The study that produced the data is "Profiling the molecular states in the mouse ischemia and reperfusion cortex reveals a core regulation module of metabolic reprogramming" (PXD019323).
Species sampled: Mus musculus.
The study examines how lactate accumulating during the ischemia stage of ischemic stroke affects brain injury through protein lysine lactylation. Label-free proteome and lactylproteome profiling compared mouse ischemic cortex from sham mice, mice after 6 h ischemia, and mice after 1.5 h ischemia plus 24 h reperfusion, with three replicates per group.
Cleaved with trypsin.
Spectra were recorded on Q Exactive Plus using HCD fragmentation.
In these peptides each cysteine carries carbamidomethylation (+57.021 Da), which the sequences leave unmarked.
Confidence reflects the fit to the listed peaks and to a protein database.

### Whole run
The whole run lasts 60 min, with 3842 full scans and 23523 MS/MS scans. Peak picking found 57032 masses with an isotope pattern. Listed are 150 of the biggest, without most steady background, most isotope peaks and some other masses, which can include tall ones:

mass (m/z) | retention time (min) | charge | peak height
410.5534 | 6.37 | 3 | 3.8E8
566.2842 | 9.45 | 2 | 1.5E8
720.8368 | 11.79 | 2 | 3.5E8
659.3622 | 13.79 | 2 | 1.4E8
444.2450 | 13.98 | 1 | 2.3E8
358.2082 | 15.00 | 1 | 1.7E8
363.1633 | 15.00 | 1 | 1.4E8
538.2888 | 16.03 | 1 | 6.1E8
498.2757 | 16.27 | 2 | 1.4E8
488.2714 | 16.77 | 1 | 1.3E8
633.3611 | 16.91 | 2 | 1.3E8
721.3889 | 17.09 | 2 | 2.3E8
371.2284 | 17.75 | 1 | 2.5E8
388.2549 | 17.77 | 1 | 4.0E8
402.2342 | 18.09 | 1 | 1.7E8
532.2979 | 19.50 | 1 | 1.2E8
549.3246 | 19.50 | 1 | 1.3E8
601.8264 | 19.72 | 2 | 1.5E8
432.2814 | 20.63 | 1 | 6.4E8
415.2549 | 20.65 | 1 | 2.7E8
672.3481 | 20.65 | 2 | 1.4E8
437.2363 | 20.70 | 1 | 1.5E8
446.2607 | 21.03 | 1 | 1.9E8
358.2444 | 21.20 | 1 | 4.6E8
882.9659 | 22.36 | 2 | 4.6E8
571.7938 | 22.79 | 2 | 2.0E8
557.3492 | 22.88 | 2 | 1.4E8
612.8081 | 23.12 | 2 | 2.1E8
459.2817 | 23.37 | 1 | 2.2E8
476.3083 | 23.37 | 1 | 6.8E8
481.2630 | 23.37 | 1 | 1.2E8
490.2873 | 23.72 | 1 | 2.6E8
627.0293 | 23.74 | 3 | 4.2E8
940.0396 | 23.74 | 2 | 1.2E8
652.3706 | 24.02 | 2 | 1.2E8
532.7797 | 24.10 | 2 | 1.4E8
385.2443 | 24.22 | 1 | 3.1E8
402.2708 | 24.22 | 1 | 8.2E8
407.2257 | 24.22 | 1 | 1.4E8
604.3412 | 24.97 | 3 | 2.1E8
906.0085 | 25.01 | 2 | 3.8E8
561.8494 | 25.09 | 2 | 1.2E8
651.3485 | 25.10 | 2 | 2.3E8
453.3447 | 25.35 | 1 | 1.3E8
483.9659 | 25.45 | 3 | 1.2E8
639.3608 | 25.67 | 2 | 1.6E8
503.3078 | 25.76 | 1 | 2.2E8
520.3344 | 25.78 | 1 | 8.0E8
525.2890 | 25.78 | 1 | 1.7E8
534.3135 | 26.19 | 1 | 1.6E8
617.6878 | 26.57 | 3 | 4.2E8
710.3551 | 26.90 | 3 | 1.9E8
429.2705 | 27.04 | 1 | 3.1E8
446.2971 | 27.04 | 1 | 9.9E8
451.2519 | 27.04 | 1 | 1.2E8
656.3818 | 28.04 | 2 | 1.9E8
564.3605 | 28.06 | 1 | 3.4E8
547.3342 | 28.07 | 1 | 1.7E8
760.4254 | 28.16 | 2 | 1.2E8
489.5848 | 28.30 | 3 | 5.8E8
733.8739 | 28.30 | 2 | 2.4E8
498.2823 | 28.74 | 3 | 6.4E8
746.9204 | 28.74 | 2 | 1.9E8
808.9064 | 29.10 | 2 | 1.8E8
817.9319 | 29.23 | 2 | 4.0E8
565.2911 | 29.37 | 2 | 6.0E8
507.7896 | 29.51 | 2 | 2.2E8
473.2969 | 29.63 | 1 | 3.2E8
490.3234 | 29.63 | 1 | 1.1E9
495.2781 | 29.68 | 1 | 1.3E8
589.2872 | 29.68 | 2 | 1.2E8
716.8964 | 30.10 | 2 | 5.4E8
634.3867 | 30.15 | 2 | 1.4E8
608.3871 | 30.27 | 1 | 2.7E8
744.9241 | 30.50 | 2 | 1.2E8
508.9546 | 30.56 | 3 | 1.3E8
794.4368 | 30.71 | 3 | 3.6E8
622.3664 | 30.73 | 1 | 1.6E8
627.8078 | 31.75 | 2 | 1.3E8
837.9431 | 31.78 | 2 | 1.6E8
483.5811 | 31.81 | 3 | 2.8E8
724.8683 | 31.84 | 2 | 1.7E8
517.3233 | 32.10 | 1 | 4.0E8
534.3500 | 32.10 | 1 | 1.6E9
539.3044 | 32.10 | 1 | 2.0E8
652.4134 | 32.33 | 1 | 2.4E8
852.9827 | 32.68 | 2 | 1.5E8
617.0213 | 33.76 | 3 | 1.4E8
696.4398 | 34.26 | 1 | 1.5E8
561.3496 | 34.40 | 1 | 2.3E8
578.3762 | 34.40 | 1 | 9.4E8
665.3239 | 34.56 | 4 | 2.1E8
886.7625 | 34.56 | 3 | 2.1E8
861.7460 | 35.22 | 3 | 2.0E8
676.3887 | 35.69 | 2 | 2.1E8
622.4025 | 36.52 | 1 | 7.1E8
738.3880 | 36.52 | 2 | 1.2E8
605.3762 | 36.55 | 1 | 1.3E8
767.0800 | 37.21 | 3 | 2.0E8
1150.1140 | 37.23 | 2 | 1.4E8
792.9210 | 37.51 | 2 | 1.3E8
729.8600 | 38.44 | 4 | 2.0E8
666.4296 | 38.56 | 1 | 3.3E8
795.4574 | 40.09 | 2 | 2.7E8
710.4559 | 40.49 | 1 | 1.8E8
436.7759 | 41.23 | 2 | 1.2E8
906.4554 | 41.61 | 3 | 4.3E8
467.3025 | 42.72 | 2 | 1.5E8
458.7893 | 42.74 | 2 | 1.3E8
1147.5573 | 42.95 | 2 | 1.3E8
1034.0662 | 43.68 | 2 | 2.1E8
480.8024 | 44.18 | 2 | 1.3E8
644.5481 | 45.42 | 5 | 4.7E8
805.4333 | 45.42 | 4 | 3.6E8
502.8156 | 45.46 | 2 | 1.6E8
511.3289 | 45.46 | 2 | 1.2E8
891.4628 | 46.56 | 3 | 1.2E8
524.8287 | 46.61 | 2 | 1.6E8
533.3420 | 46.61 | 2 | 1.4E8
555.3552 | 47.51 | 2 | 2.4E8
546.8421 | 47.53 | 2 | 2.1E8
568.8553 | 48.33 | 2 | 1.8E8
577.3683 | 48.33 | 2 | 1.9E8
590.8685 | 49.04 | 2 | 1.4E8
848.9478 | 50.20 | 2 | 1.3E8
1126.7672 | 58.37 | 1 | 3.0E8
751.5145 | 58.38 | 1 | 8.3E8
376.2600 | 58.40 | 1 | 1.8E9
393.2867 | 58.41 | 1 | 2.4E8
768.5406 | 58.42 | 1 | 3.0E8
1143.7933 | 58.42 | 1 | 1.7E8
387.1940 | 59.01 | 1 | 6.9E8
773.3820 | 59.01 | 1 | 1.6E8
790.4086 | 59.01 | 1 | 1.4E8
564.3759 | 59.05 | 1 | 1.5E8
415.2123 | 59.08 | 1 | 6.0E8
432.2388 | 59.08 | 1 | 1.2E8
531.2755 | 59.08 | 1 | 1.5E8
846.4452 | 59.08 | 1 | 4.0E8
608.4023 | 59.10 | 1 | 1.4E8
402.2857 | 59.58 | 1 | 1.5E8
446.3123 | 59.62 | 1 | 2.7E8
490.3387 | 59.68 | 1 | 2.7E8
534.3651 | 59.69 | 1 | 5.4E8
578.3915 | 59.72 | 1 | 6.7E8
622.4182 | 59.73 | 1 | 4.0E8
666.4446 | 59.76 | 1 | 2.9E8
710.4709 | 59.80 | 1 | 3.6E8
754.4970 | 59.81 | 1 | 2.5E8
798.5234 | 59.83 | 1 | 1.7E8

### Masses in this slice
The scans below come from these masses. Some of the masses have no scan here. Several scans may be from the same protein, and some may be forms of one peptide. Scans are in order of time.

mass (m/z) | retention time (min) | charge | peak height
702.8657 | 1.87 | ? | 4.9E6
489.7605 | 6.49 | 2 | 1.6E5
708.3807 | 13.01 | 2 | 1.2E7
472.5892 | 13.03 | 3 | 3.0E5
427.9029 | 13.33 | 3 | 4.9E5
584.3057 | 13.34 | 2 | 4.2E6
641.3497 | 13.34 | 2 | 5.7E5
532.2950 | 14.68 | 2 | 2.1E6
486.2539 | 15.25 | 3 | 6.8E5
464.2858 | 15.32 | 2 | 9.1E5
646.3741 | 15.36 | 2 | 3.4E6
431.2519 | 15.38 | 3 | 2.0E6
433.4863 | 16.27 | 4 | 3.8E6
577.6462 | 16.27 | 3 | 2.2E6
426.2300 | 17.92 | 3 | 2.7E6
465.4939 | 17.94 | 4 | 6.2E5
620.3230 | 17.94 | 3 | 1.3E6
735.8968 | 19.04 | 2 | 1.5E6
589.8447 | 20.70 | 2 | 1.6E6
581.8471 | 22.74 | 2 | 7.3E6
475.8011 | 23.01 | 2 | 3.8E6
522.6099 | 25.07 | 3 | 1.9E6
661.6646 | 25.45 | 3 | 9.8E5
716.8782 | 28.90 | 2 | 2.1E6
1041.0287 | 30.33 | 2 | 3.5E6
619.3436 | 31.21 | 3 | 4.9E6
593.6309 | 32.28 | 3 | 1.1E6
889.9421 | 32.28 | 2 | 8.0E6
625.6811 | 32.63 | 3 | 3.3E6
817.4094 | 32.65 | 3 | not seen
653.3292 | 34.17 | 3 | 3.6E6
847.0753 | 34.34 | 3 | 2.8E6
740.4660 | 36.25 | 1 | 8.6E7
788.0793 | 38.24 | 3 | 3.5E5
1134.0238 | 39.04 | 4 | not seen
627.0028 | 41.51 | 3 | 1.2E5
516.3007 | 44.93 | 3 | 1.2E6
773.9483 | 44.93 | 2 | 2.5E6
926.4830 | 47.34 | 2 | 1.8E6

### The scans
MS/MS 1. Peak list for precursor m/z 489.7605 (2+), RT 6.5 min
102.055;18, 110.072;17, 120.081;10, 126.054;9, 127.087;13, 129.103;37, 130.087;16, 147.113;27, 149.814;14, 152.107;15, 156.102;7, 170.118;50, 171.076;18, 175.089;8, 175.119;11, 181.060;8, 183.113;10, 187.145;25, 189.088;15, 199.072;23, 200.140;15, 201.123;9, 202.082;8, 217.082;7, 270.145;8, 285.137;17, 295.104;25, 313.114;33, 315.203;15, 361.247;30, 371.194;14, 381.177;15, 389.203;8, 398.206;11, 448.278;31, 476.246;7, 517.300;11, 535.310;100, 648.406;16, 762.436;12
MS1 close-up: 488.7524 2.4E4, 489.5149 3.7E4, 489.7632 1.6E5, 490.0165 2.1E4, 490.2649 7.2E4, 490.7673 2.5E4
Top hit: ESNISSK(hib)K
Reliability: 0.90
Protein: BTB/POZ domain-containing protein KCTD16 (Kctd16, Q5DTY9)
Peak assignments: 102.055 a(1), 129.103 y(1)-18, 130.087 y(1)-17, 147.113 y(1), 183.113 int(IS-18), 189.088 a(2), 199.072 b(2)-18, 201.123 int(IS), 202.082 int(SN), 217.082 b(2), 313.114 b(3)-18, 361.247 y(2), 371.194 int(SSK(hib)-18), 389.203 int(SSK(hib)), 448.278 y(3), 517.300 y(4)-18, 535.310 y(4), 762.436 y(6)

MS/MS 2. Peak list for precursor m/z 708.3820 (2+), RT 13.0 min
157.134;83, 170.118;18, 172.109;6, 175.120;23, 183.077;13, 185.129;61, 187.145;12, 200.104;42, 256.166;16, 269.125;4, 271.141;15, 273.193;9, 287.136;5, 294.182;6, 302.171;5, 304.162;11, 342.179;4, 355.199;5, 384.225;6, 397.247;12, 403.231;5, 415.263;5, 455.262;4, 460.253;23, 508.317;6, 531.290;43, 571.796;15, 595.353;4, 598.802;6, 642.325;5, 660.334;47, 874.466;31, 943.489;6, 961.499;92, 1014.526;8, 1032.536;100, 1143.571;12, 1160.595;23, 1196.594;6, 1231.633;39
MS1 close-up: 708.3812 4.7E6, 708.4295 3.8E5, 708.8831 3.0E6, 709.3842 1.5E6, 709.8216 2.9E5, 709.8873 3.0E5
Top hit: AIAQASK(hib)EAGVER
Reliability: 0.90
Protein: NADH dehydrogenase [ubiquinone] 1 alpha subcomplex subunit 9, mitochondrial (Ndufa9, Q9DC69)
Peak assignments: 157.134 a(2), 172.109 int(AQ-28), 175.120 y(1), 185.129 b(2), 200.104 int(AQ), 256.166 b(3), 271.141 int(AQA), 287.136 y(2)-17, 302.171 int(SK(hib)), 304.162 y(2), 384.225 b(4), 403.231 y(3), 455.262 b(5), 460.253 y(4), 531.290 y(5), 571.796 y(10)-18^2+, 642.325 y(6)-18, 660.334 y(6), 874.466 y(7), 943.489 y(8)-18, 961.499 y(8), 1014.526 y(9)-18, 1032.536 y(9), 1143.571 y(10)-17, 1160.595 y(10), 1231.633 y(11)

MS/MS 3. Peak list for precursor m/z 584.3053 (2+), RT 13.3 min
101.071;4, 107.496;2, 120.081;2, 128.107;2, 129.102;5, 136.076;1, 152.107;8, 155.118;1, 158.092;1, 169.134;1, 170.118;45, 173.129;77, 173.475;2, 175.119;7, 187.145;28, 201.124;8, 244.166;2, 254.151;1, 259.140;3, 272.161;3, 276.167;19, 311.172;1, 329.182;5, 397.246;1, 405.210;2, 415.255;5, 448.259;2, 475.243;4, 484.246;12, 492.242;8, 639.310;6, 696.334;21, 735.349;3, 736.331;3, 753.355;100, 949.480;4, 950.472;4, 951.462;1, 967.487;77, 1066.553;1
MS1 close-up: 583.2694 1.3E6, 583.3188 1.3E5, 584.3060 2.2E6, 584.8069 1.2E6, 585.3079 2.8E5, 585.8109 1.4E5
Top hit: TVK(hib)GGFSETR
Reliability: 0.90
Protein: Band 4.1-like protein 1 (Epb41l1, Q9Z2H5)
Peak assignments: 120.081 imm(F), 158.092 y(1)-17, 173.129 a(2), 175.119 y(1), 201.124 b(2), 244.166 int(K(hib)G-28), 259.140 y(2)-17, 272.161 int(K(hib)G), 276.167 y(2), 329.182 int(K(hib)GG), 397.246 b(3)-18, 405.210 y(3), 415.255 b(3), 475.243 y(8)-18^2+, 484.246 y(8)^2+, 492.242 y(4), 639.310 y(5), 696.334 y(6), 735.349 y(7)-18, 736.331 y(7)-17, 753.355 y(7), 949.480 y(8)-18, 967.487 y(8), 1066.553 y(9)

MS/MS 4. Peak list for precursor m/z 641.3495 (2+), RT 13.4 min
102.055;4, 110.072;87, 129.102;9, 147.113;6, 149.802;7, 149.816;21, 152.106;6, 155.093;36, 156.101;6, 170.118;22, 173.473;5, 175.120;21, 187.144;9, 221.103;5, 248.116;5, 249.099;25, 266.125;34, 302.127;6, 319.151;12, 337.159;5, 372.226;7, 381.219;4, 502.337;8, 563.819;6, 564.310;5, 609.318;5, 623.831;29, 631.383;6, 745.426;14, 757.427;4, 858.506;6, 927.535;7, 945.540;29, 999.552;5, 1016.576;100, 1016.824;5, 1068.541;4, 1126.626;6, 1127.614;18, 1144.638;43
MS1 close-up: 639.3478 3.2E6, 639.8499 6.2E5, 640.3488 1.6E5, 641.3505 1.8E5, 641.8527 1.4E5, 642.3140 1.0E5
Top hit: HQASINELK(hib)R
Reliability: 0.90
Protein: Band 4.1-like protein 1 (Epb41l1, Q9Z2H5)
Peak assignments: 102.055 imm(E), 110.072 imm(H), 175.120 y(1), 248.116 b(2)-18, 249.099 b(2)-17, 266.125 b(2), 319.151 b(3)-18, 337.159 b(3), 372.226 y(2)-17, 502.337 y(3), 563.819 y(9)-18^2+, 564.310 y(9)-17^2+, 631.383 y(4), 745.426 y(5), 858.506 y(6), 927.535 y(7)-18, 945.540 y(7), 999.552 y(8)-17, 1016.576 y(8), 1126.626 y(9)-18, 1127.614 y(9)-17, 1144.638 y(9)

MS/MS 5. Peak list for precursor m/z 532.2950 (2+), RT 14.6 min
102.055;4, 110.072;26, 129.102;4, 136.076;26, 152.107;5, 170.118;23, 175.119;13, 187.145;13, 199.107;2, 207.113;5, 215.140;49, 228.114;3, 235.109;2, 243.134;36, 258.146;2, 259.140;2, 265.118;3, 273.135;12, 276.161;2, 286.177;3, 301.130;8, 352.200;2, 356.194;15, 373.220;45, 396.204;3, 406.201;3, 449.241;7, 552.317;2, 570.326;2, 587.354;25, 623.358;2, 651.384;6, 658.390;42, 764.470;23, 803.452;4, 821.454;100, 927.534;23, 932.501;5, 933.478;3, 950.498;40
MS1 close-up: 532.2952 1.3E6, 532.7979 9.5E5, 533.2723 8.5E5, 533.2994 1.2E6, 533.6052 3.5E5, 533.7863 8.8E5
Top hit: IEYAK(hib)PTR
Reliability: 0.90
Protein: Heterogeneous nuclear ribonucleoprotein L (Hnrnpl, Q8R081)
Peak assignments: 102.055 imm(E), 136.076 imm(Y), 175.119 y(1), 199.107 int(PT), 207.113 int(YA-28), 215.140 a(2), 235.109 int(YA), 243.134 b(2), 259.140 y(2)-17, 286.177 int(AK(hib)), 356.194 y(3)-17, 373.220 y(3), 406.201 b(3), 449.241 int(YAK(hib)), 570.326 y(4)-17, 587.354 y(4), 658.390 y(5), 821.454 y(6), 933.478 y(7)-17, 950.498 y(7)

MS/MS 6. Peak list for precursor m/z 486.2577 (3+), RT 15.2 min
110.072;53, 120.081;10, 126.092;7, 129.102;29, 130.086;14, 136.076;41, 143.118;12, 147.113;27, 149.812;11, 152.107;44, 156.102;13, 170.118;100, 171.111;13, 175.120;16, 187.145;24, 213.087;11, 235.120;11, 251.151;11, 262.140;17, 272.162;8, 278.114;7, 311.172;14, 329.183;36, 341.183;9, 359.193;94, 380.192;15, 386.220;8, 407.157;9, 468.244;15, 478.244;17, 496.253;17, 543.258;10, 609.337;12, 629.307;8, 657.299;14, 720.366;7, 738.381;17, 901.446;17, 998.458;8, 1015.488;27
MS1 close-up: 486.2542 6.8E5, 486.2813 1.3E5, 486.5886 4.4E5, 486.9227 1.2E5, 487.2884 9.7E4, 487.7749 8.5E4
Top hit: LGGK(hib)NYELHPDK
Reliability: 0.90
Protein: Cathepsin D (Ctsd, P18242)
Peak assignments: 110.072 imm(H), 129.102 y(1)-18, 130.086 y(1)-17, 136.076 imm(Y), 143.118 a(2), 147.113 y(1), 171.111 b(2), 213.087 int(PD), 235.120 int(HP), 251.151 int(LH), 262.140 y(2), 272.162 int(GK(hib)), 278.114 int(NY), 329.183 int(K(hib)N), 341.183 y(3)-18, 359.193 y(3), 380.192 int(ELH), 407.157 int(NYE), 478.244 y(4)-18, 496.253 y(4), 543.258 int(YELH), 609.337 y(5), 720.366 y(6)-18, 738.381 y(6), 901.446 y(7), 998.458 y(8)-17, 1015.488 y(8)

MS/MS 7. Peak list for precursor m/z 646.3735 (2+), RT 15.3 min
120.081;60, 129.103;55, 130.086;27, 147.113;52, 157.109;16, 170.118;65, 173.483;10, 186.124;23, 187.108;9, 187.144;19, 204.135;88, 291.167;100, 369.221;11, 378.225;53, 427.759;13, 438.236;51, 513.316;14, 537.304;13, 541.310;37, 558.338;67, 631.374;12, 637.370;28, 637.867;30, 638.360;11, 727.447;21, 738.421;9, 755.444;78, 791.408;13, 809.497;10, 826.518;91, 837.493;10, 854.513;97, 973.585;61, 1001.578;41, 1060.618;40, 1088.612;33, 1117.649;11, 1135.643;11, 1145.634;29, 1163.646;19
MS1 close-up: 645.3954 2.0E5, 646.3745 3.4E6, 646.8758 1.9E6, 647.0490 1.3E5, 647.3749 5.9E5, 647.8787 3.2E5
Top hit: RPTSVK(hib)VFSGK
Reliability: 0.90
Protein: Heterogeneous nuclear ribonucleoprotein L (Hnrnpl, Q8R081)
Peak assignments: 120.081 imm(F), 129.103 y(1)-18, 130.086 y(1)-17, 147.113 y(1), 186.124 y(2)-18, 187.108 y(2)-17, 204.135 y(2), 291.167 y(3), 369.221 b(6)-18^2+, 378.225 b(6)^2+, 427.759 b(7)^2+, 438.236 y(4), 513.316 a(5), 537.304 y(5), 541.310 b(5), 637.370 precursor-18^2+, 637.867 precursor-18^2+ 13C, 727.447 a(6), 738.421 b(6)-17, 755.444 b(6), 826.518 a(7), 837.493 b(7)-17, 854.513 b(7), 973.585 a(8), 1001.578 b(8), 1060.618 a(9), 1088.612 b(9), 1135.643 y(10), 1145.634 b(10)

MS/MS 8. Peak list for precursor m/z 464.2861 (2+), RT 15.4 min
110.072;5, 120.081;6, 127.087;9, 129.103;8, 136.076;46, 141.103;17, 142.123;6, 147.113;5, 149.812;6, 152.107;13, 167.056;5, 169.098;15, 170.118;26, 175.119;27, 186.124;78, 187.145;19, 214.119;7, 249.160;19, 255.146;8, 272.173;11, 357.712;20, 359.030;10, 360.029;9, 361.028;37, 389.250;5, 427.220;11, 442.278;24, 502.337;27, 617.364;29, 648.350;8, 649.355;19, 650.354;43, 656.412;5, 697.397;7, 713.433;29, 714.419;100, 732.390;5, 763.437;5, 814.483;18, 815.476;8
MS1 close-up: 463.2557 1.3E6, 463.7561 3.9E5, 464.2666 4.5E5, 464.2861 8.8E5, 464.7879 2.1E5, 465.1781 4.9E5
Top hit: LTGK(hib)GIPR
Reliability: 0.90
Protein: DnaJ homolog subfamily A member 3, mitochondrial (Dnaja3, Q99M87)
Peak assignments: 175.119 y(1), 187.145 a(2), 255.146 y(2)-17, 272.173 y(2), 442.278 y(4), 656.412 y(5), 713.433 y(6), 814.483 y(7)

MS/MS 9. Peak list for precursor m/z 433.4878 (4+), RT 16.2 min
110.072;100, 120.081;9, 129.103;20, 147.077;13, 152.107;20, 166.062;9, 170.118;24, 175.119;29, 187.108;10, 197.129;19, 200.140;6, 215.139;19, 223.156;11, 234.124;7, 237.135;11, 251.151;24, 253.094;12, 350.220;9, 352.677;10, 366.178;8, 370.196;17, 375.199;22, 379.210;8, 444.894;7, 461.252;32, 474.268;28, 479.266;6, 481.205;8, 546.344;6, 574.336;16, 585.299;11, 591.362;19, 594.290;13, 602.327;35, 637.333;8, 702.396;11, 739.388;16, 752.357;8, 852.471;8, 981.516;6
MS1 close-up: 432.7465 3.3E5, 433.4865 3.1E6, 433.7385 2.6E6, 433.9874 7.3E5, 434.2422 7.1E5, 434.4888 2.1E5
Top hit: AK(hib)LHDVELHQVAER
Reliability: 0.65
Protein: Guanine nucleotide-binding protein subunit beta-5 (Gnb5, P62881), if the peptide is right
Peak assignments: 110.072 imm(H), 175.119 y(1), 223.156 int(LH-28), 251.151 int(LH), 253.094 int(HD), 366.178 int(LHD), 370.196 y(6)^2+, 375.199 y(3), 379.210 int(LHQ), 444.894 y(11)^3+, 474.268 y(4), 479.266 int(VELH), 481.205 int(HDVE), 585.299 y(5)-17, 602.327 y(5), 739.388 y(6), 852.471 y(7), 981.516 y(8)

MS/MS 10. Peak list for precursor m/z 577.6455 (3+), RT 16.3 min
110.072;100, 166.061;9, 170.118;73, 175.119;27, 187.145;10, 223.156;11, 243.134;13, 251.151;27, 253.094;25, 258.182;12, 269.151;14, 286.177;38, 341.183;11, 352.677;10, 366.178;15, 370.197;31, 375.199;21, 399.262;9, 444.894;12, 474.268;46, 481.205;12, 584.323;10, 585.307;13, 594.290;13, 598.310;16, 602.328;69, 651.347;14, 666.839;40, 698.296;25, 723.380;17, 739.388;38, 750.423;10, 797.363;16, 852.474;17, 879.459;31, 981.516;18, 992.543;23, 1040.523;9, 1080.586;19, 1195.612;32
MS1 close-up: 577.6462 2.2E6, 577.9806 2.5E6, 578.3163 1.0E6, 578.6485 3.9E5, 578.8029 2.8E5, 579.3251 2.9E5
Top hit: AK(hib)LHDVELHQVAER
Reliability: 0.90
Protein: Guanine nucleotide-binding protein subunit beta-5 (Gnb5, P62881)
Peak assignments: 110.072 imm(H), 175.119 y(1), 223.156 int(LH-28), 243.134 int(EL), 251.151 int(LH), 253.094 int(HD), 258.182 a(2), 269.151 b(2)-17, 286.177 b(2), 366.178 int(LHD), 370.197 y(6)^2+, 375.199 y(3), 399.262 b(3), 444.894 y(11)^3+, 474.268 y(4), 481.205 int(HDVE), 584.323 y(5)-18, 598.310 y(10)^2+, 602.328 y(5), 651.347 b(5), 666.839 y(11)^2+, 723.380 y(12)^2+, 739.388 y(6), 750.423 b(6), 852.474 y(7), 879.459 b(7), 981.516 y(8), 992.543 b(8), 1080.586 y(9), 1195.612 y(10)

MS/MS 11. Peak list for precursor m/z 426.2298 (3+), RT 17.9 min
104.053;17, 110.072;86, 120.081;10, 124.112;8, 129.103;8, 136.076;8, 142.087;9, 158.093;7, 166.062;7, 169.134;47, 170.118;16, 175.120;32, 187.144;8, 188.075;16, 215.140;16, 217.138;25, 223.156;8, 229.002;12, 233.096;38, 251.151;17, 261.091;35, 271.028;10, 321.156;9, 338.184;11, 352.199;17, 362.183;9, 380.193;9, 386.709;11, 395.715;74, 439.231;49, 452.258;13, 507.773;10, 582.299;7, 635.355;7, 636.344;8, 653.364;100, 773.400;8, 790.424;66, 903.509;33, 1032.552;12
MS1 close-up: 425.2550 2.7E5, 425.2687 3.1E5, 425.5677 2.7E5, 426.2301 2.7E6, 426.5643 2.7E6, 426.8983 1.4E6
Top hit: IMELHK(hib)TYR
Reliability: 0.90
Protein: Band 4.1-like protein 1 (Epb41l1, Q9Z2H5)
Peak assignments: 104.053 imm(M), 110.072 imm(H), 136.076 imm(Y), 158.093 y(1)-17, 175.120 y(1), 217.138 a(2), 223.156 int(LH-28), 233.096 int(ME-28), 251.151 int(LH), 261.091 int(ME), 321.156 y(2)-17, 338.184 y(2), 352.199 int(HK(hib)), 362.183 int(ELH-18), 380.193 int(ELH), 386.709 y(5)-18^2+, 395.715 y(5)^2+, 439.231 y(3), 452.258 y(6)^2+, 507.773 y(7)-18^2+, 582.299 y(8)^2+, 635.355 y(4)-18, 636.344 y(4)-17, 653.364 y(4), 773.400 y(5)-17, 790.424 y(5), 903.509 y(6), 1032.552 y(7)

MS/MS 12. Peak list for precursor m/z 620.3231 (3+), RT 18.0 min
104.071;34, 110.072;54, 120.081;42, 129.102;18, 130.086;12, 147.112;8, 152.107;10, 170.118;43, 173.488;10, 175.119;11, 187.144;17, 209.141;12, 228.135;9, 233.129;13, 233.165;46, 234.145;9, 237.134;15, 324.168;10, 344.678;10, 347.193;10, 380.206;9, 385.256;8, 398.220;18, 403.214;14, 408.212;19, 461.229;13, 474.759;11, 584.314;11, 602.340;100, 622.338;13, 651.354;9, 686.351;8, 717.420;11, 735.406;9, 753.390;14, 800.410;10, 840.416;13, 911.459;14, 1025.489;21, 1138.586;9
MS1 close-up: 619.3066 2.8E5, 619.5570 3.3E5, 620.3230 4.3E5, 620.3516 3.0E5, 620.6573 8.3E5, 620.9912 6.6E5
Top hit: FIHVSHLNASMK(hib)SSSK
Reliability: 0.90
Protein: NADH dehydrogenase [ubiquinone] 1 alpha subcomplex subunit 9, mitochondrial (Ndufa9, Q9DC69)
Peak assignments: 110.072 imm(H), 120.081 imm(F), 129.102 y(1)-18, 130.086 y(1)-17, 147.112 y(1), 209.141 int(HV-28), 228.135 int(LN), 233.165 a(2), 234.145 y(2), 237.134 int(HV), 324.168 int(HVS), 380.206 b(3)-18, 398.220 b(3), 408.212 y(4), 461.229 int(HVSH), 474.759 b(8)^2+, 584.314 b(5), 622.338 y(5), 753.390 y(6), 840.416 y(7), 911.459 y(8), 1025.489 y(9), 1138.586 y(10)

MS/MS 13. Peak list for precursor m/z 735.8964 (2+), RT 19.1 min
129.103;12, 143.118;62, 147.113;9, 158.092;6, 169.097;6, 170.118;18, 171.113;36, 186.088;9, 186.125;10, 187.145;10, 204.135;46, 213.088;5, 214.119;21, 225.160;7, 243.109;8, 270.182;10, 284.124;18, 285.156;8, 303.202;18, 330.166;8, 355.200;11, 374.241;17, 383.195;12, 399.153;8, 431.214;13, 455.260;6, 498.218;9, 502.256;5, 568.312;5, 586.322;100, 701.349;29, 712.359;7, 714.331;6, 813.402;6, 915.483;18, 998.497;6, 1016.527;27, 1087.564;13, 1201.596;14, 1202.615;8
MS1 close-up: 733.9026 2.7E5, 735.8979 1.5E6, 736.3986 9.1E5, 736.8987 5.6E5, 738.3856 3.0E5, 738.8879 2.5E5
Top hit: GIVNATK(hib)DPDAVGK
Reliability: 0.90
Protein: NADH dehydrogenase [ubiquinone] 1 alpha subcomplex subunit 9, mitochondrial (Ndufa9, Q9DC69)
Peak assignments: 129.103 y(1)-18, 143.118 a(2), 147.113 y(1), 158.092 int(NA-28), 171.113 b(2), 186.088 int(NA), 186.125 y(2)-18, 204.135 y(2), 213.088 int(DP), 214.119 int(VN), 270.182 b(3), 284.124 int(PDA), 285.156 int(VNA), 303.202 y(3), 330.166 int(K(hib)D), 374.241 y(4), 383.195 int(PDAV), 399.153 int(DPDA), 431.214 int(TK(hib)D), 455.260 b(5), 502.256 int(ATK(hib)D), 568.312 y(6)-18, 586.322 y(6), 701.349 y(7), 915.483 y(8), 1016.527 y(9), 1087.564 y(10)

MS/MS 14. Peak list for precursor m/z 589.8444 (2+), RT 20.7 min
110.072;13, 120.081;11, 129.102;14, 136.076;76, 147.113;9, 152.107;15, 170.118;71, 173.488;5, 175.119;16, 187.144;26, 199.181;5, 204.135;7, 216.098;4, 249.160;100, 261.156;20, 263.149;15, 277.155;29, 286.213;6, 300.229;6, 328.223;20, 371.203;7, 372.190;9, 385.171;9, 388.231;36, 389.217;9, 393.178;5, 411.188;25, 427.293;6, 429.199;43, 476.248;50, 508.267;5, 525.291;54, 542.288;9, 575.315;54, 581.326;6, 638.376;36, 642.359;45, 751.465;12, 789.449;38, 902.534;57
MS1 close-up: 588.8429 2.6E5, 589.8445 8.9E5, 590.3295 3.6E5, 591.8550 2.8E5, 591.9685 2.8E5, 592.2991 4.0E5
Top hit: YILK(hib)VSQGGK
Reliability: 0.90
Protein: Cathepsin D (Ctsd, P18242)
Peak assignments: 129.102 y(1)-18, 136.076 imm(Y), 147.113 y(1), 204.135 y(2), 216.098 int(SQ), 249.160 a(2), 261.156 y(3), 277.155 b(2), 300.229 int(LK(hib)-28), 328.223 int(LK(hib)), 371.203 y(4)-18, 372.190 y(4)-17, 389.217 y(4), 427.293 int(LK(hib)V), 476.248 y(5), 575.315 y(6), 581.326 precursor-17^2+, 789.449 y(7), 902.534 y(8)

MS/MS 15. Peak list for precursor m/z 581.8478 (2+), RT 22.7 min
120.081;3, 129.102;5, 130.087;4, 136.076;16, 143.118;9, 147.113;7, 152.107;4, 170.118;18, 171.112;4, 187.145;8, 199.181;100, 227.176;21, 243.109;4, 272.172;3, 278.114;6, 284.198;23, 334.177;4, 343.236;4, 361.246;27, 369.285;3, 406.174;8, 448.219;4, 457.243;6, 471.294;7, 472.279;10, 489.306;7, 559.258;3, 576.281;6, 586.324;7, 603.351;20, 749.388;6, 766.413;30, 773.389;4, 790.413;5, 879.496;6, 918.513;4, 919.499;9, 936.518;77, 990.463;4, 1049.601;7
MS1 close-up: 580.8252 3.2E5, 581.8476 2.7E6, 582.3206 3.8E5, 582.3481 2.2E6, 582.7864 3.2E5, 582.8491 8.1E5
Top hit: LIGLYNQK(hib)K
Reliability: 0.90
Protein: Synaptic vesicle membrane protein VAT-1 homolog-like (Vat1l, Q80TB8)
Peak assignments: 129.102 y(1)-18, 130.087 y(1)-17, 136.076 imm(Y), 143.118 int(IG-28), 147.113 y(1), 171.112 int(IG), 199.181 a(2), 227.176 b(2), 243.109 int(NQ), 278.114 int(YN), 284.198 b(3), 334.177 int(GLY), 343.236 y(2)-18, 361.246 y(2), 406.174 int(YNQ), 448.219 int(GLYN), 457.243 int(NQK(hib)), 471.294 y(3)-18, 472.279 y(3)-17, 489.306 y(3), 586.324 y(4)-17, 603.351 y(4), 749.388 y(5)-17, 766.413 y(5), 879.496 y(6), 919.499 y(7)-17, 936.518 y(7), 1049.601 y(8)

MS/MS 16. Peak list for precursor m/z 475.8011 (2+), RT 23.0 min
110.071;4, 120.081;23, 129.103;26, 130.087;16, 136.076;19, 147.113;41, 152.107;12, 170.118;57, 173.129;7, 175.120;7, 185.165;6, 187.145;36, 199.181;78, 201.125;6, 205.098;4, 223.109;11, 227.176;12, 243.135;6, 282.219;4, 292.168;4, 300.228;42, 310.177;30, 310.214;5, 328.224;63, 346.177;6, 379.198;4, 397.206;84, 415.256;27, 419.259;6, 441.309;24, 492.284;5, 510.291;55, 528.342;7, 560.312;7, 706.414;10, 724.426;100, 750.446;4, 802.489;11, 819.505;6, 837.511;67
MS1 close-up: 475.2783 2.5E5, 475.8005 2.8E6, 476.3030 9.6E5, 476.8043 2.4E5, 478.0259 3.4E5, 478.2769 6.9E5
Top hit: ILK(hib)ISYK
Reliability: 0.90
Protein: Band 4.1-like protein 1 (Epb41l1, Q9Z2H5) (or a close relative)
Peak assignments: 129.103 y(1)-18, 130.087 y(1)-17, 136.076 imm(Y), 147.113 y(1), 173.129 int(IS-28), 199.181 a(2), 201.125 int(IS), 227.176 b(2), 292.168 y(2)-18, 300.228 int(LK(hib)-28), 310.177 y(2), 328.224 int(LK(hib)), 379.198 y(3)-18, 397.206 y(3), 415.256 int(K(hib)IS), 419.259 y(6)^2+, 441.309 b(3), 492.284 y(4)-18, 510.291 y(4), 528.342 int(LK(hib)IS), 706.414 y(5)-18, 724.426 y(5), 819.505 y(6)-18, 837.511 y(6)

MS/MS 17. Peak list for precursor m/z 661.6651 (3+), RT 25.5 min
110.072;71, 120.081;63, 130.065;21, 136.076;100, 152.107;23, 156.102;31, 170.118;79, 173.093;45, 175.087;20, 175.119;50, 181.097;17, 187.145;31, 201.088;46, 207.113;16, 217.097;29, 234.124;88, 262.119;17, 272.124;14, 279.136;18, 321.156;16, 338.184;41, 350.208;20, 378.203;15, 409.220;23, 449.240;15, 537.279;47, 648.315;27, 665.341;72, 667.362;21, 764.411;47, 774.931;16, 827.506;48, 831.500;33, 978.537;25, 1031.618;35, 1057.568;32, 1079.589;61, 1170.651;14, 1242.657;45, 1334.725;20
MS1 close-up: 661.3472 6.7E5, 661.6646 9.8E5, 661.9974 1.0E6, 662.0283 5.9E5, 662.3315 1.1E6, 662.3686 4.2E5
Top hit: NFDINHYTK(hib)VQQAYR
Reliability: 0.90
Protein: Syndetin (Vps50, Q8CI71)
Peak assignments: 110.072 imm(H), 120.081 imm(F), 136.076 imm(Y), 175.119 y(1), 234.124 a(2), 262.119 b(2), 321.156 y(2)-17, 338.184 y(2), 409.220 y(3), 537.279 y(4), 648.315 y(5)-17, 665.341 y(5), 764.411 y(6), 978.537 y(7), 1079.589 y(8), 1242.657 y(9)

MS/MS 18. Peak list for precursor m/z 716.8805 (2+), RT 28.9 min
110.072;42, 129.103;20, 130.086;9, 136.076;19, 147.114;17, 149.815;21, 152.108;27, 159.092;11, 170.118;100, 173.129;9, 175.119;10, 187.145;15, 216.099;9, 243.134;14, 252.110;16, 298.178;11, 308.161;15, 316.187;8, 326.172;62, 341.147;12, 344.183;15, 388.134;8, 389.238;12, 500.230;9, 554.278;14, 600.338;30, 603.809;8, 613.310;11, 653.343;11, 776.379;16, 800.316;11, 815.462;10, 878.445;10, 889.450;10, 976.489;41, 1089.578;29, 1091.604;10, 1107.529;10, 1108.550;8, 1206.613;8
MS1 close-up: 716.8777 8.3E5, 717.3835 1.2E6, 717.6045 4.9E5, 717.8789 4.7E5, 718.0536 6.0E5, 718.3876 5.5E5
Top hit: EK(hib)LSIEEELEK
Reliability: 0.90
Protein: BTB/POZ domain-containing protein KCTD16 (Kctd16, Q5DTY9)
Peak assignments: 129.103 y(1)-18, 130.086 y(1)-17, 147.114 y(1), 316.187 a(2), 326.172 b(2)-18, 344.183 b(2), 388.134 int(EEE), 389.238 y(3), 776.379 y(6), 889.450 y(7), 976.489 y(8), 1089.578 y(9)

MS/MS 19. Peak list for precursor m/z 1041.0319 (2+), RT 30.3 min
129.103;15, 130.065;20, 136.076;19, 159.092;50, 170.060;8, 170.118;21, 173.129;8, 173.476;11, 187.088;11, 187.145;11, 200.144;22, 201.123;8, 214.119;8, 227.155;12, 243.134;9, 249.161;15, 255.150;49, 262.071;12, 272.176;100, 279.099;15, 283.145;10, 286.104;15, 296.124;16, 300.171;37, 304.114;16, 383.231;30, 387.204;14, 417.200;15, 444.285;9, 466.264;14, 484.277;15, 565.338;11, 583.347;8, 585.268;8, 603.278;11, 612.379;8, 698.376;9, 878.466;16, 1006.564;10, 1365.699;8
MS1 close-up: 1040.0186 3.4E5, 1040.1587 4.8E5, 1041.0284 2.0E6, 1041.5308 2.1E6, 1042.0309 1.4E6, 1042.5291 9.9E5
Top hit: WLSSEIEETKPAK(hib)TVNY
Reliability: 0.40
Protein: NADH dehydrogenase [ubiquinone] 1 alpha subcomplex subunit 9, mitochondrial (Ndufa9, Q9DC69), if the peptide is right
Peak assignments: 136.076 imm(Y), 159.092 imm(W), 173.129 int(LS-28), 201.123 int(LS), 214.119 int(VN), 243.134 int(EI), 272.176 a(2), 279.099 y(2)-17, 286.104 int(SSE-18), 296.124 y(2), 300.171 b(2), 304.114 int(SSE), 383.231 int(PAK(hib)), 387.204 b(3), 417.200 int(LSSE), 484.277 int(PAK(hib)T), 583.347 int(PAK(hib)TV), 585.268 b(5)-18, 603.278 b(5), 878.466 y(7), 1006.564 y(8), 1365.699 y(11)

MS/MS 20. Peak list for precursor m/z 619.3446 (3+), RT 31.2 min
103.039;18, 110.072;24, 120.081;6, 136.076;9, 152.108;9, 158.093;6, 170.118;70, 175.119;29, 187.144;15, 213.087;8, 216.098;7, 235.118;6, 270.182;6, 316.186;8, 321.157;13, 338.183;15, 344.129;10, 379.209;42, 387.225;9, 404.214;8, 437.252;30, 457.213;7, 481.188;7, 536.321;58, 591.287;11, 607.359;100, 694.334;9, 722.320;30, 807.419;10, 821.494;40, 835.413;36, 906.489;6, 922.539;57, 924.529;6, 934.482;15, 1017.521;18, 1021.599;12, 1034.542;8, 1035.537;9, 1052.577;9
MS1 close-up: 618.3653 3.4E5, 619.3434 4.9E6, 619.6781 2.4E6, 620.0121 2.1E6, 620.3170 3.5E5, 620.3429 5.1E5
Top hit: LQHPDMLVTK(hib)AVVYR
Reliability: 0.90
Protein: Band 4.1-like protein 1 (Epb41l1, Q9Z2H5)
Peak assignments: 110.072 imm(H), 136.076 imm(Y), 158.093 y(1)-17, 175.119 y(1), 213.087 int(PD), 235.118 int(HP), 270.182 int(AVV), 316.186 int(TK(hib)), 321.157 y(2)-17, 338.183 y(2), 344.129 int(PDM), 379.209 b(3), 387.225 int(TK(hib)A), 437.252 y(3), 457.213 int(PDML), 481.188 int(HPDM), 536.321 y(4), 591.287 b(5), 607.359 y(5), 807.419 a(7), 821.494 y(6), 835.413 b(7), 906.489 a(8), 922.539 y(7), 934.482 b(8), 1017.521 b(9)-18, 1021.599 y(8), 1035.537 b(9)

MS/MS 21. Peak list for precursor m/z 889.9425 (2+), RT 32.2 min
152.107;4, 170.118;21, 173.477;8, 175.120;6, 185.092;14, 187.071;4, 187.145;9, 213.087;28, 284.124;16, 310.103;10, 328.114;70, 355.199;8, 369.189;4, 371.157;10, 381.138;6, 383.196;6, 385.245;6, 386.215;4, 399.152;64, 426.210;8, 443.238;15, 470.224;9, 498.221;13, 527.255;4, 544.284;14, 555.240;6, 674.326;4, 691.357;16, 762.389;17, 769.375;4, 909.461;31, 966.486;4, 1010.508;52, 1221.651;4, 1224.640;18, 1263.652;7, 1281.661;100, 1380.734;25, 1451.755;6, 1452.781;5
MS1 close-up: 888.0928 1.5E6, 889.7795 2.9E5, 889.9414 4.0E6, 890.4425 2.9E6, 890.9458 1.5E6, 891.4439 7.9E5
Top hit: DPDAVGK(hib)TFAFTGPNR
Reliability: 0.90
Protein: NADH dehydrogenase [ubiquinone] 1 alpha subcomplex subunit 9, mitochondrial (Ndufa9, Q9DC69)
Peak assignments: 175.120 y(1), 185.092 a(2), 187.071 int(DA), 213.087 b(2), 284.124 int(PDA), 310.103 b(3)-18, 328.114 b(3), 369.189 y(3)-17, 371.157 a(4), 381.138 b(4)-18, 383.196 int(PDAV), 386.215 y(3), 399.152 b(4), 426.210 y(4)-17, 443.238 y(4), 470.224 a(5), 498.221 b(5), 527.255 y(5)-17, 544.284 y(5), 555.240 b(6), 674.326 y(6)-17, 691.357 y(6), 762.389 y(7), 769.375 b(7), 909.461 y(8), 1010.508 y(9), 1224.640 y(10), 1263.652 y(11)-18, 1281.661 y(11), 1380.734 y(12), 1451.755 y(13)

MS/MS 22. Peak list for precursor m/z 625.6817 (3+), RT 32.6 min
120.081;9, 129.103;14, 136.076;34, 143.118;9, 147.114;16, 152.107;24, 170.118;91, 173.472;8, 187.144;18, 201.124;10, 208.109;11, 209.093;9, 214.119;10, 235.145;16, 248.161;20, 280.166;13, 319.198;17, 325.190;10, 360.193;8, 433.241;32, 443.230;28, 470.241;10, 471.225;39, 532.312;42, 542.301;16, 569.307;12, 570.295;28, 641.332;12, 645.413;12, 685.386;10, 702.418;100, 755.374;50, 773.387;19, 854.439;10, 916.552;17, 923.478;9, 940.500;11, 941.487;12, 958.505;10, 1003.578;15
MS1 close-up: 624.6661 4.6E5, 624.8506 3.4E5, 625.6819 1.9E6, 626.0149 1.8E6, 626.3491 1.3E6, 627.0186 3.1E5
Top hit: QPVYVADVSK(hib)GIVNATK
Reliability: 0.90
Protein: NADH dehydrogenase [ubiquinone] 1 alpha subcomplex subunit 9, mitochondrial (Ndufa9, Q9DC69)
Peak assignments: 129.103 y(1)-18, 136.076 imm(Y), 147.114 y(1), 208.109 b(2)-18, 209.093 b(2)-17, 214.119 int(VN), 248.161 y(2), 319.198 y(3), 325.190 b(3), 360.193 int(PVY), 433.241 y(4), 470.241 b(4)-18, 471.225 b(4)-17, 532.312 y(5), 569.307 b(5)-18, 570.295 b(5)-17, 641.332 b(6)-17, 685.386 y(7)-17, 702.418 y(7), 755.374 b(7)-18, 773.387 b(7), 854.439 b(8)-18, 916.552 y(8), 941.487 b(9)-18, 1003.578 y(9)

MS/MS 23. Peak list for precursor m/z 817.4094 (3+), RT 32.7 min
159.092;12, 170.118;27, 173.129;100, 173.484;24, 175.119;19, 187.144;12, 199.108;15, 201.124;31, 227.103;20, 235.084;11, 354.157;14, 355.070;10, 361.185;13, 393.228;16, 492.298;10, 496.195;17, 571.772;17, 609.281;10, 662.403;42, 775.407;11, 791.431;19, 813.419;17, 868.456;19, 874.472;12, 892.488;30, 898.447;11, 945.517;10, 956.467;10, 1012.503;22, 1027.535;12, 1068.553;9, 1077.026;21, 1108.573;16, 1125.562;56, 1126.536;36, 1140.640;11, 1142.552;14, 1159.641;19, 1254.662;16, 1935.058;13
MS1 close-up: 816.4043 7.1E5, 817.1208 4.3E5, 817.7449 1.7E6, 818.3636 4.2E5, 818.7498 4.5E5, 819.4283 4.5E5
Top hit: SLPELDRDK(hib)SDSETEGLVFAR
Reliability: 0.85
Protein: a variant or close relative of Band 4.1-like protein 1 (Epb41l1, Q9Z2H5)
Peak assignments: 173.129 a(2), 175.119 y(1), 199.108 int(PE-28), 201.124 b(2), 227.103 int(PE), 393.228 y(3), 492.298 y(4), 662.403 y(6), 791.431 y(7), 874.472 y(8)-18, 892.488 y(8), 898.447 y(15)^2+, 1012.503 y(17)^2+, 1077.026 y(18)^2+, 1108.573 y(10), 1125.562 y(19)^2+

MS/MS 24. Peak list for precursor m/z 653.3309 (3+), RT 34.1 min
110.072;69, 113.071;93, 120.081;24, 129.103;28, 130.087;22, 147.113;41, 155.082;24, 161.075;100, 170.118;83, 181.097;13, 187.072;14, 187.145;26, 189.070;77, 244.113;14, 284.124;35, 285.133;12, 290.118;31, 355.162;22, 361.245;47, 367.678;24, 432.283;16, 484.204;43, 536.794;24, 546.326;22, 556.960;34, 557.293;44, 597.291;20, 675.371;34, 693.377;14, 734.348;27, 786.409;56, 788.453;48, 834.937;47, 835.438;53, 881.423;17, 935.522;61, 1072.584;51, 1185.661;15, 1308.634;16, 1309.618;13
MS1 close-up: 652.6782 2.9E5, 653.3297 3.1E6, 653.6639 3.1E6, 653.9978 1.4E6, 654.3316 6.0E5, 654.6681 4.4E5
Top hit: GMTPGEAEIHFLENAK(hib)K
Reliability: 0.90
Protein: Band 4.1-like protein 1 (Epb41l1, Q9Z2H5)
Peak assignments: 110.072 imm(H), 120.081 imm(F), 129.103 y(1)-18, 130.087 y(1)-17, 147.113 y(1), 155.082 int(PG), 161.075 a(2), 187.072 int(GE), 189.070 b(2), 284.124 int(PGE), 285.133 int(HF), 290.118 b(3), 355.162 int(PGEA), 361.245 y(2), 432.283 y(3), 484.204 int(PGEAE), 536.794 y(8)^2+, 546.326 y(4), 556.960 y(14)^3+, 557.293 y(14)^3+ 13C, 597.291 int(PGEAEI), 675.371 y(5), 693.377 y(11)^2+, 786.409 y(13)^2+, 788.453 y(6), 834.937 y(14)^2+, 835.438 y(14)^2+ 13C, 935.522 y(7), 1072.584 y(8), 1185.661 y(9)

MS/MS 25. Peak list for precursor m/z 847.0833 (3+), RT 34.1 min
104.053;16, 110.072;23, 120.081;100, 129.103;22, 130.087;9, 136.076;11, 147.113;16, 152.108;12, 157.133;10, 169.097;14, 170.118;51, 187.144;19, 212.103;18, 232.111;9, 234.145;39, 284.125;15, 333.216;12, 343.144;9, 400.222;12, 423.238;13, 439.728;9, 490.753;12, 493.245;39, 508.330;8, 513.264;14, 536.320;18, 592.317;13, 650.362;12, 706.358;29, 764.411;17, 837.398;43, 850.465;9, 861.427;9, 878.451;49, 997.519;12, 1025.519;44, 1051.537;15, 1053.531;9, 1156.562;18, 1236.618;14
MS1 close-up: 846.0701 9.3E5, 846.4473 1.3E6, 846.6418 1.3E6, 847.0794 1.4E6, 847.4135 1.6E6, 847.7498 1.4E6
Top hit: AITHLNNNFMFGQK(hib)MNVCVSK
Reliability: 0.90
Protein: Heterogeneous nuclear ribonucleoprotein L (Hnrnpl, Q8R081)
Peak assignments: 104.053 imm(M), 110.072 imm(H), 120.081 imm(F), 129.103 y(1)-18, 130.087 y(1)-17, 147.113 y(1), 157.133 a(2), 234.145 y(2), 333.216 y(3), 400.222 int(GQK(hib)), 423.238 b(4), 439.728 b(8)^2+, 493.245 y(4), 508.330 a(5), 513.264 b(9)^2+, 536.320 b(5), 592.317 y(5), 650.362 b(6), 706.358 y(6), 764.411 b(7), 837.398 y(7), 861.427 b(8)-17, 878.451 b(8), 997.519 a(9), 1025.519 b(9), 1051.537 y(8), 1156.562 b(10), 1236.618 y(10)

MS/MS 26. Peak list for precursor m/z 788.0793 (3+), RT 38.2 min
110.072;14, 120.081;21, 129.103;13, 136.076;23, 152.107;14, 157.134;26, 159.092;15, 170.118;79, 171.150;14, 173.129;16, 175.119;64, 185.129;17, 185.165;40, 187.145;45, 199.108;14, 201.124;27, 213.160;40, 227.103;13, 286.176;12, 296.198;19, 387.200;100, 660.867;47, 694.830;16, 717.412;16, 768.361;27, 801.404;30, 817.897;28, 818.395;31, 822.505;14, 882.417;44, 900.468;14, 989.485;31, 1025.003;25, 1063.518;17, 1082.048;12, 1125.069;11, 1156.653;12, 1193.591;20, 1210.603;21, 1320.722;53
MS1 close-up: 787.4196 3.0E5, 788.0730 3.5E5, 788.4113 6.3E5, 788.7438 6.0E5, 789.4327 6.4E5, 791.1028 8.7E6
Top hit: ISLAK(hib)EVFGETLNESRDPDR
Reliability: 0.90
Protein: BTB/POZ domain-containing protein KCTD16 (Kctd16, Q5DTY9)
Peak assignments: 120.081 imm(F), 173.129 a(2), 175.119 y(1), 201.124 b(2), 296.198 b(3)-18, 387.200 y(3), 694.830 y(12)^2+, 768.361 y(13)^2+, 817.897 y(14)^2+, 818.395 y(14)^2+ 13C, 882.417 y(15)^2+, 989.485 y(16)^2+, 1025.003 y(17)^2+, 1125.069 y(19)^2+

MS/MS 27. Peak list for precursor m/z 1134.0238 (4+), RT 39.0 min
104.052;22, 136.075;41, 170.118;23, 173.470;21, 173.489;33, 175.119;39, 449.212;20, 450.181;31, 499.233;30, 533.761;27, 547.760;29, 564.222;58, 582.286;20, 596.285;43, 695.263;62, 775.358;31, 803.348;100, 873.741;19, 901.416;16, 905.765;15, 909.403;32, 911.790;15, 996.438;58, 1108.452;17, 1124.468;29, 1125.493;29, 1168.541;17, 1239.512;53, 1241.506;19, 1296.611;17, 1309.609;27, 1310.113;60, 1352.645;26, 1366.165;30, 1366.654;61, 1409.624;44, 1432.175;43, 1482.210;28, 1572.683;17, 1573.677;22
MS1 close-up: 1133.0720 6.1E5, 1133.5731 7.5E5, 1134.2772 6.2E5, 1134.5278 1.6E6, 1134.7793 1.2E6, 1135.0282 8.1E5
Top hit: YGPQYGHPPPPPPPPDYGPHADSPVLMVYGLDQSK(hib)MNCDR
Reliability: 0.40
Protein: Heterogeneous nuclear ribonucleoprotein L (Hnrnpl, Q8R081), if the peptide is right
Peak assignments: 104.052 imm(M), 136.075 imm(Y), 175.119 y(1), 450.181 y(3), 499.233 b(9)^2+, 547.760 b(10)^2+, 564.222 y(4), 596.285 b(11)^2+, 695.263 y(5), 775.358 a(7), 803.348 b(7), 873.741 y(22)^3+, 909.403 y(6), 996.438 y(7), 1239.512 y(9), 1309.609 b(25)^2+, 1310.113 y(22)^2+, 1366.165 b(26)^2+, 1409.624 y(11), 1572.683 y(12), 1573.677 y(12) 13C

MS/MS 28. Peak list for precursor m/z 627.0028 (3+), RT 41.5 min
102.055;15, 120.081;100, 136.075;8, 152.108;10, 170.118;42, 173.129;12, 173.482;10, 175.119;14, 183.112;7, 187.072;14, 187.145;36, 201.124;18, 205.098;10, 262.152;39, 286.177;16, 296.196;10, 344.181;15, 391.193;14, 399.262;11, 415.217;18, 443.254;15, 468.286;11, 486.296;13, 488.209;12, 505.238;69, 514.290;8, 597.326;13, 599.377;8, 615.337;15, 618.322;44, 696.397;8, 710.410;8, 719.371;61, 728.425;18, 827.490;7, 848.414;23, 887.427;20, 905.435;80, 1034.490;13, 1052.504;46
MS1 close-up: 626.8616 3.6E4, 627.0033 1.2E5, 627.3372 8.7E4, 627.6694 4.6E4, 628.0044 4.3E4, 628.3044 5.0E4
Top hit: ISLAK(hib)EVFGETLNESR
Reliability: 0.90
Protein: BTB/POZ domain-containing protein KCTD16 (Kctd16, Q5DTY9)
Peak assignments: 102.055 imm(E), 120.081 imm(F), 173.129 a(2), 175.119 y(1), 183.112 b(2)-18, 187.072 int(GE), 201.124 b(2), 205.098 int(FG), 262.152 y(2), 286.177 int(AK(hib)), 296.196 b(3)-18, 344.181 int(K(hib)E), 391.193 y(3), 399.262 int(LAK(hib)), 415.217 int(AK(hib)E), 443.254 int(K(hib)EV), 486.296 int(SLAK(hib)), 488.209 y(4)-17, 505.238 y(4), 514.290 int(AK(hib)EV), 599.377 b(5), 618.322 y(5), 710.410 b(6)-18, 719.371 y(6), 728.425 b(6), 827.490 b(7), 848.414 y(7), 887.427 y(8)-18, 905.435 y(8), 1034.490 y(9)-18, 1052.504 y(9)

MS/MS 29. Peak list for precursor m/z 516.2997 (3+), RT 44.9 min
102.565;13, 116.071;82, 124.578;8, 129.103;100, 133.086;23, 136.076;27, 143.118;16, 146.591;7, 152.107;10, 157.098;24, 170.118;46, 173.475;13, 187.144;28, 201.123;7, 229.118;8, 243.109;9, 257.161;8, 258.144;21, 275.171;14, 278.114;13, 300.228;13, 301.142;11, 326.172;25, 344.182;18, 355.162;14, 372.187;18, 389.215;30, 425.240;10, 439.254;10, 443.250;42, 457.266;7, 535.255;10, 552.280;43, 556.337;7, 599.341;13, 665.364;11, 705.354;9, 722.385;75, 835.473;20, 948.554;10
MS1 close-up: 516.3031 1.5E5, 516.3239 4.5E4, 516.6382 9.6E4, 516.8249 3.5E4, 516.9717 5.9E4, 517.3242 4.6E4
Top hit: GVVEK(hib)LIGLYNQK
Reliability: 0.90
Protein: Synaptic vesicle membrane protein VAT-1 homolog-like (Vat1l, Q80TB8)
Peak assignments: 129.103 a(2), 136.076 imm(Y), 157.098 b(2), 201.123 int(VE-28), 229.118 int(VE), 243.109 int(NQ), 257.161 y(2)-18, 258.144 y(2)-17, 275.171 y(2), 278.114 int(YN), 326.172 int(EK(hib)-18), 344.182 int(EK(hib)), 372.187 y(3)-17, 389.215 y(3), 425.240 int(VEK(hib)-18), 439.254 int(EK(hib)L-18), 443.250 int(VEK(hib)), 457.266 int(EK(hib)L), 535.255 y(4)-17, 552.280 y(4), 556.337 int(VEK(hib)L), 599.341 b(5), 665.364 y(5), 705.354 y(6)-17, 722.385 y(6), 835.473 y(7), 948.554 y(8)

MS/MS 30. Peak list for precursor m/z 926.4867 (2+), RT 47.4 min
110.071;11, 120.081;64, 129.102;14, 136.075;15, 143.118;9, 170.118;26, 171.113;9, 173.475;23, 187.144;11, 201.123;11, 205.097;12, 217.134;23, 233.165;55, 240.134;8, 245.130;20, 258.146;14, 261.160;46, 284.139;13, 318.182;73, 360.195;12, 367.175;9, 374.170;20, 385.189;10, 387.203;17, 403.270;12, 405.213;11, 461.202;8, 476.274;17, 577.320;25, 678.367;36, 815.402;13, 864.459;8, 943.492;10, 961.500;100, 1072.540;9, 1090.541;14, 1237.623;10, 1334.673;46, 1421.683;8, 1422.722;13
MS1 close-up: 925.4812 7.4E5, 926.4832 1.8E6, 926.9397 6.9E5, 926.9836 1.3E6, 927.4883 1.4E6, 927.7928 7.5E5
Top hit: LFGLSPFEPWTTK(hib)DK
Reliability: 0.90
Protein: NADH dehydrogenase [ubiquinone] 1 alpha subcomplex subunit 9, mitochondrial (Ndufa9, Q9DC69)
Peak assignments: 120.081 imm(F), 129.102 y(1)-18, 143.118 int(GL-28), 171.113 int(GL), 201.123 int(LS), 205.097 int(FG), 217.134 int(PF-28), 233.165 a(2), 240.134 int(GLS-18), 245.130 int(PF), 258.146 int(GLS), 261.160 b(2), 284.139 int(PW), 318.182 b(3), 367.175 int(PWT-18), 374.170 int(PFE), 385.189 int(PWT), 405.213 int(FGLS), 461.202 int(SPFE), 476.274 y(3), 577.320 y(4), 678.367 y(5), 864.459 y(6), 943.492 y(7)-18, 961.500 y(7), 1072.540 y(8)-18, 1090.541 y(8), 1237.623 y(9), 1334.673 y(10), 1421.683 y(11)

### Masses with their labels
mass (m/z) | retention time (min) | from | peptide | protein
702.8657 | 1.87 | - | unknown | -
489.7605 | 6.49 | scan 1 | ESNISSK(hib)K | Kctd16
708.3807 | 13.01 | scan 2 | AIAQASK(hib)EAGVER | Ndufa9
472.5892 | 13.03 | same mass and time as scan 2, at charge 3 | AIAQASK(hib)EAGVER | Ndufa9
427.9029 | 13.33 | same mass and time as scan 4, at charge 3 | HQASINELK(hib)R | Epb41l1
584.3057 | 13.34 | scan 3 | TVK(hib)GGFSETR | Epb41l1
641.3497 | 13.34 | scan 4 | HQASINELK(hib)R | Epb41l1
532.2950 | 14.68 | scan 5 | IEYAK(hib)PTR | Hnrnpl
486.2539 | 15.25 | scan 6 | LGGK(hib)NYELHPDK | Ctsd
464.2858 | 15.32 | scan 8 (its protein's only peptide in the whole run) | LTGK(hib)GIPR | Dnaja3 (rests on one peptide)
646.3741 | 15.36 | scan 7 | RPTSVK(hib)VFSGK | Hnrnpl
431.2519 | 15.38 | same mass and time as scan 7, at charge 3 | RPTSVK(hib)VFSGK | Hnrnpl
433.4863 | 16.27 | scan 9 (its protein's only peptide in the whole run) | AK(hib)LHDVELHQVAER (uncertain) | Gnb5, if the peptide is right (rests on one peptide)
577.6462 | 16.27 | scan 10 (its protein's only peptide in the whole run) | AK(hib)LHDVELHQVAER | Gnb5 (rests on one peptide)
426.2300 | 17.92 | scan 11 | IMELHK(hib)TYR | Epb41l1
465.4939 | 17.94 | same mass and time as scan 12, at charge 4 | FIHVSHLNASMK(hib)SSSK | Ndufa9
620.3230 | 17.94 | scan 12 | FIHVSHLNASMK(hib)SSSK | Ndufa9
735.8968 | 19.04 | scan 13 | GIVNATK(hib)DPDAVGK | Ndufa9
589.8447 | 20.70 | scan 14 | YILK(hib)VSQGGK | Ctsd
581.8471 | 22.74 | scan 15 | LIGLYNQK(hib)K | Vat1l
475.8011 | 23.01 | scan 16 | ILK(hib)ISYK | Epb41l1 (or a close relative)
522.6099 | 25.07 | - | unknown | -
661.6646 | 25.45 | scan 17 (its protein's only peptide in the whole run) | NFDINHYTK(hib)VQQAYR | Vps50 (rests on one peptide)
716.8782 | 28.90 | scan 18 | EK(hib)LSIEEELEK | Kctd16
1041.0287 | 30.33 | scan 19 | WLSSEIEETKPAK(hib)TVNY (only a guess) | Ndufa9, if the peptide is right
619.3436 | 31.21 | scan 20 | LQHPDMLVTK(hib)AVVYR | Epb41l1
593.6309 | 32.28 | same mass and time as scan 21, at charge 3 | DPDAVGK(hib)TFAFTGPNR | Ndufa9
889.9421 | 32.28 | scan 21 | DPDAVGK(hib)TFAFTGPNR | Ndufa9
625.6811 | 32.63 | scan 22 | QPVYVADVSK(hib)GIVNATK | Ndufa9
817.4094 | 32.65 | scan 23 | SLPELDRDK(hib)SDSETEGLVFAR | a variant or close relative of Epb41l1
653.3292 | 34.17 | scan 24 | GMTPGEAEIHFLENAK(hib)K | Epb41l1
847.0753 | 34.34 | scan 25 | AITHLNNNFMFGQK(hib)MNVCVSK | Hnrnpl
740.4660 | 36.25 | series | likely a PEG-type polymer or detergent, in a series 44.026 Da apart in neutral mass | -
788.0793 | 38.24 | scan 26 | ISLAK(hib)EVFGETLNESRDPDR | Kctd16
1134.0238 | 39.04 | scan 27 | YGPQYGHPPPPPPPPDYGPHADSPVLMVYGLDQSK(hib)MNCDR (only a guess) | Hnrnpl, if the peptide is right
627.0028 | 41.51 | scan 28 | ISLAK(hib)EVFGETLNESR | Kctd16
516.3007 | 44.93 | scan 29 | GVVEK(hib)LIGLYNQK | Vat1l
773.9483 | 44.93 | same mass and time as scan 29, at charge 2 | GVVEK(hib)LIGLYNQK | Vat1l
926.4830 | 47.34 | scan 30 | LFGLSPFEPWTTK(hib)DK | Ndufa9

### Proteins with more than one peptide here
- Scans 1, 18, 26 and 28: 4 peptides of BTB/POZ domain-containing protein KCTD16 (Kctd16, Q5DTY9). These scans cover residues 198-217, 374-381 and 386-396 of its 427 residues.
- Scans 2, 12, 13, 21, 22 and 30: 6 peptides of NADH dehydrogenase [ubiquinone] 1 alpha subcomplex subunit 9, mitochondrial (Ndufa9, Q9DC69). These scans cover residues 151-179, 238-270 and 304-318 of its 377 residues. Scan 19 may belong here too.
- Scans 3, 4, 11, 16, 20, 23 and 24: 7 peptides of Band 4.1-like protein 1 (Epb41l1, Q9Z2H5) or of its close relatives.
- Scans 5, 7 and 25: 3 peptides of Heterogeneous nuclear ribonucleoprotein L (Hnrnpl, Q8R081). These scans cover residues 262-269, 432-452 and 525-535 of its 586 residues. Scan 27 may belong here too.
- Scans 6 and 14: 2 peptides of Cathepsin D (Ctsd, P18242). These scans cover residues 340-361 of its 410 residues.
- Scans 15 and 29: 2 peptides of Synaptic vesicle membrane protein VAT-1 homolog-like (Vat1l, Q80TB8). These scans cover residues 331-344 of its 417 residues.